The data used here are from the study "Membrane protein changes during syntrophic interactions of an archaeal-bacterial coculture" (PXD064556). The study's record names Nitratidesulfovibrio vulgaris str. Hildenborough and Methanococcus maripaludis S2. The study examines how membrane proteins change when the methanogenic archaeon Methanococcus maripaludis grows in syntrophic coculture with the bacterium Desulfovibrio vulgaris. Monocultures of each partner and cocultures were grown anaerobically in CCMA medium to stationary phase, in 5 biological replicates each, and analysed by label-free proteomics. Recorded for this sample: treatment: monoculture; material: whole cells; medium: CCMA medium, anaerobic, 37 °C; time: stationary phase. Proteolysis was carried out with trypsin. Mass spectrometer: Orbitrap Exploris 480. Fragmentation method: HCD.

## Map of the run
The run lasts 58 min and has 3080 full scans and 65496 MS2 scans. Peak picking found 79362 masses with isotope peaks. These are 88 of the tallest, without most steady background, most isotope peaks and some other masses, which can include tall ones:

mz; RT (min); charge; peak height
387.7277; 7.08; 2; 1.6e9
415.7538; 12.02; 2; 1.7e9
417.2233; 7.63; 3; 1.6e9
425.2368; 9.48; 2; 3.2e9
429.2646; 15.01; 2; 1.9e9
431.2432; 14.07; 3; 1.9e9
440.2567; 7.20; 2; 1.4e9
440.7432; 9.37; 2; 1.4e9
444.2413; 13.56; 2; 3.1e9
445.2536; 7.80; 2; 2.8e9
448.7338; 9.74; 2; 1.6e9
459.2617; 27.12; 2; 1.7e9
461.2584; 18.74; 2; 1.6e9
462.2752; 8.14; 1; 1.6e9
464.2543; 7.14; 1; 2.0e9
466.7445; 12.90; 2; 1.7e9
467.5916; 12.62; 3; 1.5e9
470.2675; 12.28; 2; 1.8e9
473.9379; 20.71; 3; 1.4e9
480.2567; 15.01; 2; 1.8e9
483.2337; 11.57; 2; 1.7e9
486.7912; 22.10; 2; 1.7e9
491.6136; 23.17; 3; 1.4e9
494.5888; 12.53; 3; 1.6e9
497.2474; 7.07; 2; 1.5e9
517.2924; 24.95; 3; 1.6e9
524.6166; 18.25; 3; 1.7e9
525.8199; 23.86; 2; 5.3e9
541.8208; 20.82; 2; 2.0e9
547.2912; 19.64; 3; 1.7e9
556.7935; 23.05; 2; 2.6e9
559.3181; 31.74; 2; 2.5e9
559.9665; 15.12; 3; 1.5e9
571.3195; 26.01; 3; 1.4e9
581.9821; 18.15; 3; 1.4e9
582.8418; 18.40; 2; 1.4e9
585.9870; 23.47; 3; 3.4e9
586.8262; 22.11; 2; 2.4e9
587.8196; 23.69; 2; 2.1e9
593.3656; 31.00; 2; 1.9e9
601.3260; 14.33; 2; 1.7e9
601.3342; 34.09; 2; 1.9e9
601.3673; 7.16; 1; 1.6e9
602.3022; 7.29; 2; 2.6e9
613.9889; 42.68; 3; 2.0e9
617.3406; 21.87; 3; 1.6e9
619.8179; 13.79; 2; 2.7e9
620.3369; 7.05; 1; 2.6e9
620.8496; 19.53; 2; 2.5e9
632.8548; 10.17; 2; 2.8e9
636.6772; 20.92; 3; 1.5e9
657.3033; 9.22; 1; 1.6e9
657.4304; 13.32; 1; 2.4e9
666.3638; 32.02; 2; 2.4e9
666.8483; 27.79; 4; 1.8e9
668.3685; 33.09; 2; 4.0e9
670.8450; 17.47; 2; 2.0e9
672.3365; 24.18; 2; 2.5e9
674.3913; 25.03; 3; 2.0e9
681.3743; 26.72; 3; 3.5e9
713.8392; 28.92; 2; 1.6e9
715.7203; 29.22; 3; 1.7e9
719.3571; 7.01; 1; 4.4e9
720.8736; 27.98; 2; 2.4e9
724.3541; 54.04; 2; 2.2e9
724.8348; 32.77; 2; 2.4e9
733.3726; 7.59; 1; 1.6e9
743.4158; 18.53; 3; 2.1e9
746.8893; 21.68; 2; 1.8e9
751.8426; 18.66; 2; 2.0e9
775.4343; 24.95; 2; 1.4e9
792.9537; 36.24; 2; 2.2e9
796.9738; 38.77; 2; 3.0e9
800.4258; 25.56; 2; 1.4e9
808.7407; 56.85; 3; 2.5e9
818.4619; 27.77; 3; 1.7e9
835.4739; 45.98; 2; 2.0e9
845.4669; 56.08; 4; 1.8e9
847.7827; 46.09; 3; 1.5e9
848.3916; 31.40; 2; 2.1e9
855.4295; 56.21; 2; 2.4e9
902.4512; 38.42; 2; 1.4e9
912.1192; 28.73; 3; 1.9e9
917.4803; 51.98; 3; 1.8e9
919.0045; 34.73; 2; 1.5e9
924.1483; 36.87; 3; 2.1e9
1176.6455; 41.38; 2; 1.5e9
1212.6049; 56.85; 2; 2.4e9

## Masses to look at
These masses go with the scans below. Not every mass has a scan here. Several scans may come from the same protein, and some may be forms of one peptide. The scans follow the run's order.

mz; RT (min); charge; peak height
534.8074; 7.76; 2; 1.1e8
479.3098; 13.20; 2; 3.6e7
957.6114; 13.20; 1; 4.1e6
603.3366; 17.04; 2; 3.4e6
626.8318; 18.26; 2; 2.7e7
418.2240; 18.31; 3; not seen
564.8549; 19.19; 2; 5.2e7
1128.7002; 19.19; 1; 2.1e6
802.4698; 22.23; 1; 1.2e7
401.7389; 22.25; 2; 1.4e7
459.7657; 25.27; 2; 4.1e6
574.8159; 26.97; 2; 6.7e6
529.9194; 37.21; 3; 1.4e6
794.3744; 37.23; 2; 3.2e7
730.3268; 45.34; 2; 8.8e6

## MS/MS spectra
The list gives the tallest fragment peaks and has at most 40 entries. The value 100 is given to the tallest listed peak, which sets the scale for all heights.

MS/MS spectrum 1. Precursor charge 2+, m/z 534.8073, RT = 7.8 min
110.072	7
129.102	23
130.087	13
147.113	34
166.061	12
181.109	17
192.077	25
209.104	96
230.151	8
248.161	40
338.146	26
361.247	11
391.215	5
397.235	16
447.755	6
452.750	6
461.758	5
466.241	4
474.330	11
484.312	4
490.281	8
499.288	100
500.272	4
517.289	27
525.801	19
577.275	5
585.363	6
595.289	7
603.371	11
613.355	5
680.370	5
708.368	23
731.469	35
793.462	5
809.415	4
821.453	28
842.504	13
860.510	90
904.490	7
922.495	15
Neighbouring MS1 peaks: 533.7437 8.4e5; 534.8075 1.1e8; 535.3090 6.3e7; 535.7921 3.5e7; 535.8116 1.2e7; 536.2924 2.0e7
Candidates, best first:
#1 AHEKELLTK (very strong, 99%)
Peak assignments:
110.072	7	imm. H
129.102	23	y1-H2O
130.087	13	y1-NH3
147.113	34	y1
166.061	12	none
181.109	17	a2
192.077	25	none
209.104	96	b2
230.151	8	y2-H2O
248.161	40	y2
338.146	26	b3
361.247	11	y3
391.215	5	none
397.235	16	none
447.755	6	none
452.750	6	b8-H2O^2
461.758	5	b8^2
466.241	4	b4
474.330	11	y4
484.312	4	KELL internal
490.281	8	y8-H2O^2
499.288	100	y8^2
500.272	4	EKEL internal
517.289	27	none
525.801	19	prec-H2O^2
577.275	5	b5-H2O
585.363	6	y5-H2O
595.289	7	b5
603.371	11	y5
613.355	5	none
680.370	5	a6
708.368	23	b6
731.469	35	y6
793.462	5	a7
809.415	4	none
821.453	28	b7
842.504	13	y7-H2O
860.510	90	y7
904.490	7	b8-H2O
922.495	15	b8

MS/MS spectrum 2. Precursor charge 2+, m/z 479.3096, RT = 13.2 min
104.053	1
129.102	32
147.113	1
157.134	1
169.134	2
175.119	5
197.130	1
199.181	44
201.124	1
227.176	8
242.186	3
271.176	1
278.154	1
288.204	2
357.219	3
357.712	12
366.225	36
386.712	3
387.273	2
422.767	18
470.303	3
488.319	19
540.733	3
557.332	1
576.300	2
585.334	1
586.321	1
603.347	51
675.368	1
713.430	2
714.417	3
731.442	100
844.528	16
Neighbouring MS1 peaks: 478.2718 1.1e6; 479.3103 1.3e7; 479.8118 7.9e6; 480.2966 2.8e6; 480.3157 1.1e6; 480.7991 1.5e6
Candidates, best first:
#1 IIKDTVLR (very strong, 99%)
Peak assignments:
104.053	1	none
129.102	32	none
147.113	1	none
157.134	1	none
169.134	2	none
175.119	5	y1
197.130	1	none
199.181	44	a2
201.124	1	TV internal
227.176	8	b2
242.186	3	IK internal
271.176	1	y2-NH3
278.154	1	none
288.204	2	y2
357.219	3	y6-H2O^2
357.712	12	y6-NH3^2
366.225	36	y6^2
386.712	3	none
387.273	2	y3
422.767	18	y7^2
470.303	3	b4
488.319	19	y4
540.733	3	none
557.332	1	none
576.300	2	none
585.334	1	y5-H2O
586.321	1	y5-NH3
603.347	51	y5
675.368	1	none
713.430	2	y6-H2O
714.417	3	y6-NH3
731.442	100	y6
844.528	16	y7

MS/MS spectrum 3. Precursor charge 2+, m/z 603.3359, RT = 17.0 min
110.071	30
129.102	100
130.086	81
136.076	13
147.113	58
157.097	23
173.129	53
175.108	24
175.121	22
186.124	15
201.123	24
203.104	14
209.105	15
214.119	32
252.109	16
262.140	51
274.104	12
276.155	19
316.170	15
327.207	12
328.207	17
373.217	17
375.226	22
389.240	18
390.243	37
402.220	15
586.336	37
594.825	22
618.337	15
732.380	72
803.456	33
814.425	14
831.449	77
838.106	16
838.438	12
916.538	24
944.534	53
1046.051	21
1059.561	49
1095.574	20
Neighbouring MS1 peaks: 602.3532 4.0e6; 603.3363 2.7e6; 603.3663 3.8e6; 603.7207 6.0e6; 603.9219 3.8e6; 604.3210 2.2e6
Candidates, best first:
#1 RIQGYNVLDK (very strong, 99%)
Peak assignments:
110.071	30	none
129.102	100	y1-H2O
130.086	81	y1-NH3
136.076	13	imm. Y
147.113	58	y1
157.097	23	none
173.129	53	none
175.108	24	none
175.121	22	none
186.124	15	NV-CO internal
201.123	24	none
203.104	14	none
209.105	15	none
214.119	32	NV internal
252.109	16	none
262.140	51	y2
274.104	12	none
276.155	19	none
316.170	15	none
327.207	12	none
328.207	17	none
373.217	17	none
375.226	22	y3
389.240	18	none
390.243	37	none
402.220	15	none
586.336	37	none
594.825	22	prec-NH3^2
618.337	15	b5
732.380	72	b6
803.456	33	a7
814.425	14	b7-NH3
831.449	77	b7
838.106	16	none
838.438	12	none
916.538	24	a8
944.534	53	b8
1046.051	21	none
1059.561	49	b9
1095.574	20	none

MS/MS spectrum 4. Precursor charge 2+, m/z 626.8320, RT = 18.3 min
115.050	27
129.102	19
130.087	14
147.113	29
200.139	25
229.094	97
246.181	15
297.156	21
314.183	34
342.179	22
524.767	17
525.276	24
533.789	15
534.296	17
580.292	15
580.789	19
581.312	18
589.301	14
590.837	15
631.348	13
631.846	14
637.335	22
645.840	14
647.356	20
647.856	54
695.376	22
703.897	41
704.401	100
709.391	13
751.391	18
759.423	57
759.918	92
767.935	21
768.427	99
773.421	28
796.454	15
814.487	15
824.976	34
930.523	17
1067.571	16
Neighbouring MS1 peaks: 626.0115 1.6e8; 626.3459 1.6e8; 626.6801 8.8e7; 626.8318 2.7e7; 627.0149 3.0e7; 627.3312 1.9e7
Candidates, best first:
#1 NNDISKFSISK (strong, 90%)
Peak assignments:
115.050	27	none
129.102	19	y1-H2O
130.087	14	y1-NH3
147.113	29	y1
200.139	25	none
229.094	97	b2
246.181	15	none
297.156	21	none
314.183	34	none
342.179	22	none
524.767	17	none
525.276	24	none
533.789	15	none
534.296	17	none
580.292	15	none
580.789	19	none
581.312	18	none
589.301	14	none
590.837	15	none
631.348	13	none
631.846	14	none
637.335	22	none
645.840	14	none
647.356	20	none
647.856	54	none
695.376	22	none
703.897	41	none
704.401	100	none
709.391	13	none
751.391	18	none
759.423	57	none
759.918	92	none
767.935	21	none
768.427	99	none
773.421	28	none
796.454	15	y7
814.487	15	none
824.976	34	none
930.523	17	none
1067.571	16	none

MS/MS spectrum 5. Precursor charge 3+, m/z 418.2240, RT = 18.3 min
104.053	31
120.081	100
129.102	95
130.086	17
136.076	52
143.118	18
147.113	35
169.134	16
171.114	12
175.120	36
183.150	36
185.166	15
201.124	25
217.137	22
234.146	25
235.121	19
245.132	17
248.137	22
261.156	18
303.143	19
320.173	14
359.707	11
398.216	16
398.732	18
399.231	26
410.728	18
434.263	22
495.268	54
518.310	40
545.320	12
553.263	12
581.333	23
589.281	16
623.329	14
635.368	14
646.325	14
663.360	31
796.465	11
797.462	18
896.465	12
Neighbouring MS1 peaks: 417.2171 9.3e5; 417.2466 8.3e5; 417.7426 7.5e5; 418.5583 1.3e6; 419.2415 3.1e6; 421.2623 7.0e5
Candidates, best first:
#1 NNDISKFSISK (very strong, 99%)
Peak assignments:
104.053	31	none
120.081	100	imm. F
129.102	95	y1-H2O
130.086	17	y1-NH3
136.076	52	none
143.118	18	none
147.113	35	y1
169.134	16	none
171.114	12	none
175.120	36	none
183.150	36	none
185.166	15	none
201.124	25	none
217.137	22	none
234.146	25	y2
235.121	19	none
245.132	17	none
248.137	22	none
261.156	18	none
303.143	19	none
320.173	14	none
359.707	11	none
398.216	16	none
398.732	18	y7^2
399.231	26	none
410.728	18	none
434.263	22	y4
495.268	54	none
518.310	40	none
545.320	12	none
553.263	12	none
581.333	23	y5
589.281	16	none
623.329	14	none
635.368	14	none
646.325	14	none
663.360	31	none
796.465	11	y7
797.462	18	none
896.465	12	none

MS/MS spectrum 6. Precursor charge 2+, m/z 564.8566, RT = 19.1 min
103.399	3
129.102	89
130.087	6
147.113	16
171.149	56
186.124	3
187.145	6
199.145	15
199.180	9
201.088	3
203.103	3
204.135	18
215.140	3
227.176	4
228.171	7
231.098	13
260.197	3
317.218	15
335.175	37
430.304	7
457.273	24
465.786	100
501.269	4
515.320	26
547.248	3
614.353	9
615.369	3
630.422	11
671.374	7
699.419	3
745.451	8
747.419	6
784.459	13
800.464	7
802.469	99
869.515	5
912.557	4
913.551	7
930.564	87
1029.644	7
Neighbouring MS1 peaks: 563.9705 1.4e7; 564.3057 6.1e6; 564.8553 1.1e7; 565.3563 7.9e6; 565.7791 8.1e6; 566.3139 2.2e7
Candidates, best first:
#1 VVKGDSLIGLK (very strong, 99%)
Peak assignments:
103.399	3	none
129.102	89	y1-H2O
130.087	6	y1-NH3
147.113	16	y1
171.149	56	a2
186.124	3	KG internal
187.145	6	none
199.145	15	b2
199.180	9	LI-CO internal
201.088	3	none
203.103	3	none
204.135	18	none
215.140	3	none
227.176	4	LI internal
228.171	7	VK internal
231.098	13	none
260.197	3	y2
317.218	15	y3
335.175	37	none
430.304	7	y4
457.273	24	y9-NH3^2
465.786	100	y9^2
501.269	4	none
515.320	26	y10^2
547.248	3	none
614.353	9	none
615.369	3	none
630.422	11	y6
671.374	7	none
699.419	3	none
745.451	8	y7
747.419	6	none
784.459	13	y8-H2O
800.464	7	none
802.469	99	y8
869.515	5	b9
912.557	4	y9-H2O
913.551	7	none
930.564	87	y9
1029.644	7	y10

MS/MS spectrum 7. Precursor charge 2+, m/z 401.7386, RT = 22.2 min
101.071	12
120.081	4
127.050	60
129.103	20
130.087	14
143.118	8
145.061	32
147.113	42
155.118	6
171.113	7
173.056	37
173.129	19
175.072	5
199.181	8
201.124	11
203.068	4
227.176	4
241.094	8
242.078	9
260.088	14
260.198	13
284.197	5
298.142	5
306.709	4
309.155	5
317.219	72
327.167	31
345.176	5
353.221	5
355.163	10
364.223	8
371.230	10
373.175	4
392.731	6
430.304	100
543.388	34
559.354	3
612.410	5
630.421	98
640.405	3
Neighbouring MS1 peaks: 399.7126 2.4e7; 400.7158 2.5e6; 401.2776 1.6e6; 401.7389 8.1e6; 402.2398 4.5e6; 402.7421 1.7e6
Compared with scan 6, this peptide measures about 326.24 Da lighter. Shared peaks include scan 6's y1, y2, y3, y4 and y6.
Candidates, best first:
#1 GDSLIGLK (very strong, 99%)
Peak assignments:
101.071	12	none
120.081	4	none
127.050	60	none
129.103	20	y1-H2O
130.087	14	y1-NH3
143.118	8	IG-CO internal
145.061	32	a2
147.113	42	y1
155.118	6	none
171.113	7	IG internal
173.056	37	b2
173.129	19	SL-CO internal
175.072	5	DS-CO internal
199.181	8	LI-CO internal
201.124	11	SL internal
203.068	4	DS internal
227.176	4	LI internal
241.094	8	none
242.078	9	b3-H2O
260.088	14	b3
260.198	13	y2
284.197	5	LIG internal
298.142	5	none
306.709	4	y6-H2O^2
309.155	5	none
317.219	72	y3
327.167	31	none
345.176	5	a4
353.221	5	none
355.163	10	b4-H2O
364.223	8	y7-H2O^2
371.230	10	SLIG internal
373.175	4	b4
392.731	6	prec-H2O^2
430.304	100	y4
543.388	34	y5
559.354	3	none
612.410	5	y6-H2O
630.421	98	y6
640.405	3	none

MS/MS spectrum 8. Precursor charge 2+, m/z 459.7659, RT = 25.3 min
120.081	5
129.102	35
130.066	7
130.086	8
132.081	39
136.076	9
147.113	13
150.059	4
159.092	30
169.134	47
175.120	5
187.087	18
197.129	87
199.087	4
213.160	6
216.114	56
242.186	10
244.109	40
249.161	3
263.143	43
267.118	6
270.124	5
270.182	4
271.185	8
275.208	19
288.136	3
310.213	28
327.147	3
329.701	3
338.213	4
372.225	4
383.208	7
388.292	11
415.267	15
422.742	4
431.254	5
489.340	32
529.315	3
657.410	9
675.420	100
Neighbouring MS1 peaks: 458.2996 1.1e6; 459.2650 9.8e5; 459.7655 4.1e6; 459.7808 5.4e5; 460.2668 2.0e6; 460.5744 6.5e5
Candidates, best first:
#1 GWWTLKK (very strong, 99%)
Peak assignments:
120.081	5	none
129.102	35	y1-H2O
130.066	7	none
130.086	8	y1-NH3
132.081	39	none
136.076	9	none
147.113	13	y1
150.059	4	none
159.092	30	imm. W
169.134	47	none
175.120	5	none
187.087	18	none
197.129	87	none
199.087	4	none
213.160	6	none
216.114	56	a2
242.186	10	LK internal
244.109	40	b2
249.161	3	none
263.143	43	none
267.118	6	none
270.124	5	WT-H2O internal
270.182	4	none
271.185	8	none
275.208	19	y2
288.136	3	WT internal
310.213	28	none
327.147	3	none
329.701	3	y5-NH3^2
338.213	4	y5^2
372.225	4	none
383.208	7	none
388.292	11	y3
415.267	15	none
422.742	4	y6-NH3^2
431.254	5	y6^2
489.340	32	y4
529.315	3	WTLK internal
657.410	9	y5-H2O
675.420	100	y5

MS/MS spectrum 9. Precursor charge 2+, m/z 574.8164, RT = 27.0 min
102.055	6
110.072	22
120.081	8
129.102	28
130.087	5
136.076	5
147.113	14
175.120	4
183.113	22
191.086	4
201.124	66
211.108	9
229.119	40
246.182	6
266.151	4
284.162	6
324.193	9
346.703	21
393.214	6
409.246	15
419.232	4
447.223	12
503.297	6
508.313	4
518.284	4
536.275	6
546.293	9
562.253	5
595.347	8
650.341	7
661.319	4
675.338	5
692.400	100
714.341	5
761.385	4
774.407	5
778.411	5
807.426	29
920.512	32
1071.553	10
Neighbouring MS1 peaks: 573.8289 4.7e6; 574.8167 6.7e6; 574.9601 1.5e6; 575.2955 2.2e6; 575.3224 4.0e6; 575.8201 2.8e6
Candidates, best first:
#1 EVLDPSVYVK (very strong, 99%)
Peak assignments:
102.055	6	a1
110.072	22	none
120.081	8	none
129.102	28	y1-H2O
130.087	5	y1-NH3
136.076	5	imm. Y
147.113	14	y1
175.120	4	none
183.113	22	none
191.086	4	none
201.124	66	a2
211.108	9	b2-H2O
229.119	40	b2
246.182	6	y2
266.151	4	PSV-H2O internal
284.162	6	PSV internal
324.193	9	b3-H2O
346.703	21	y6^2
393.214	6	none
409.246	15	y3
419.232	4	none
447.223	12	PSVY internal
503.297	6	none
508.313	4	y4
518.284	4	none
536.275	6	b5-H2O
546.293	9	PSVYV internal
562.253	5	none
595.347	8	y5
650.341	7	none
661.319	4	none
675.338	5	none
692.400	100	y6
714.341	5	none
761.385	4	none
774.407	5	none
778.411	5	none
807.426	29	y7
920.512	32	y8
1071.553	10	none

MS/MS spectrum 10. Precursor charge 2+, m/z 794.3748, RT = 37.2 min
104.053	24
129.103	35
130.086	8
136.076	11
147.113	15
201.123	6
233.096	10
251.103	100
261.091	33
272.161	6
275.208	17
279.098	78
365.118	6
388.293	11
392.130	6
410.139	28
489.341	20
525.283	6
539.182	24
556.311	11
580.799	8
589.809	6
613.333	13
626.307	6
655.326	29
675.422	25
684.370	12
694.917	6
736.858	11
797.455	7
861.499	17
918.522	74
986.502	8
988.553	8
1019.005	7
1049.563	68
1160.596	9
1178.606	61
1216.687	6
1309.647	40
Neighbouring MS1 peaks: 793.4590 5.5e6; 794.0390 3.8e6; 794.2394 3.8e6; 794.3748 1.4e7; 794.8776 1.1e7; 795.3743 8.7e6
Compared with scan 8, this peptide measures about 669.22 Da heavier. Shared peaks include that scan's y1, y2, y3, y4 and y5.
Candidates, best first:
#1 DYMEMGWWTLKK (very strong, 99%)
Peak assignments:
104.053	24	imm. M
129.103	35	y1-H2O
130.086	8	y1-NH3
136.076	11	imm. Y
147.113	15	y1
201.123	6	none
233.096	10	none
251.103	100	a2
261.091	33	b2-H2O
272.161	6	none
275.208	17	y2
279.098	78	b2
365.118	6	none
388.293	11	y3
392.130	6	b3-H2O
410.139	28	b3
489.341	20	y4
525.283	6	y8^2
539.182	24	b4
556.311	11	none
580.799	8	y9-H2O^2
589.809	6	y9^2
613.333	13	none
626.307	6	none
655.326	29	y10^2
675.422	25	y5
684.370	12	none
694.917	6	none
736.858	11	y11^2
797.455	7	none
861.499	17	y6
918.522	74	y7
986.502	8	none
988.553	8	none
1019.005	7	none
1049.563	68	y8
1160.596	9	y9-H2O
1178.606	61	y9
1216.687	6	none
1309.647	40	y10

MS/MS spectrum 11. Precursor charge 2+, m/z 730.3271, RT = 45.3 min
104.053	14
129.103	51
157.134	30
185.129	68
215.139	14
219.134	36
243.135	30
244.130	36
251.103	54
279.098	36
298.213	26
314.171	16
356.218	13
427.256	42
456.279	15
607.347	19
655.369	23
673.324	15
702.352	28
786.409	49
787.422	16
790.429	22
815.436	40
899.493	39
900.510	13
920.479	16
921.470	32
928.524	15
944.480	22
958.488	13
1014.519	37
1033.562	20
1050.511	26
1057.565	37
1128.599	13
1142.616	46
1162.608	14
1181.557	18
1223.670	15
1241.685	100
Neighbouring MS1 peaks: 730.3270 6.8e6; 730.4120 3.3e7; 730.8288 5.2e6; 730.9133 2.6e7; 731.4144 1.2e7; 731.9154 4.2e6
Compared with scan 10, the neutral mass is about 128.10 Da lighter. Shared peaks include scan 10's b2. Moved by the same mass: that scan's y7 to 790.429 (y6 here), y8 to 921.470 (y7 here), y9 to 1050.511 (y8 here), y10 to 1181.557 (y9 here).
Candidates, best first:
#1 DYMEMGWWTLK (strong, 90%)
Peak assignments:
104.053	14	imm. M
129.103	51	y1-H2O
157.134	30	none
185.129	68	none
215.139	14	none
219.134	36	none
243.135	30	none
244.130	36	none
251.103	54	a2
279.098	36	b2
298.213	26	none
314.171	16	none
356.218	13	none
427.256	42	none
456.279	15	none
607.347	19	none
655.369	23	none
673.324	15	none
702.352	28	none
786.409	49	none
787.422	16	none
790.429	22	y6
815.436	40	none
899.493	39	none
900.510	13	none
920.479	16	none
921.470	32	y7
928.524	15	none
944.480	22	none
958.488	13	none
1014.519	37	none
1033.562	20	none
1050.511	26	y8
1057.565	37	none
1128.599	13	none
1142.616	46	none
1162.608	14	none
1181.557	18	y9
1223.670	15	none
1241.685	100	none
Likely interfering peptide: LALELDMIDKVIS, 2+, precursor 730.41. Ions: 185.129: b2 | 219.134: y2 | 298.213: b3 | 427.256: b4 | 655.369: b6 | 786.409: b7 | 899.493: b8 | 920.479: y8 | 1014.519: b9 | 1033.562: y9 | 1142.616: b10 | 1162.608: y10 | 1241.685: b11

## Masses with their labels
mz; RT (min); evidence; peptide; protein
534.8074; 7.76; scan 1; AHEKELLTK; ileS
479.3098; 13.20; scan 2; IIKDTVLR; ileS
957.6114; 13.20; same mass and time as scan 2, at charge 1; IIKDTVLR; ileS
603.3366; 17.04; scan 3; RIQGYNVLDK; ileS
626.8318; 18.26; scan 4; NNDISKFSISK; ileS
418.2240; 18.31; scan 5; NNDISKFSISK; ileS
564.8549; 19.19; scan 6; VVKGDSLIGLK; ileS
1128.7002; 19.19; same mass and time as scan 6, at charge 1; VVKGDSLIGLK; ileS
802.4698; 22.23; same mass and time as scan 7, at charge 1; GDSLIGLK; ileS
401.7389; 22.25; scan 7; GDSLIGLK; ileS
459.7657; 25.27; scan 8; GWWTLKK; ileS
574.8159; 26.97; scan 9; EVLDPSVYVK; ileS
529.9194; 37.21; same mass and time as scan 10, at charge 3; DYMEMGWWTLKK; ileS
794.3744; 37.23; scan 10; DYMEMGWWTLKK; ileS
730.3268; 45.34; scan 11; DYMEMGWWTLK; ileS

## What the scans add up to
- Scans 1, 2, 3, 4, 5, 6, 7, 8, 9, 10 and 11: 10 peptides of Isoleucine--tRNA ligase (ileS, Q6LX78). These scans cover residues 61-68, 71-80, 153-173, 199-208 and 274-295 of its 1034 residues.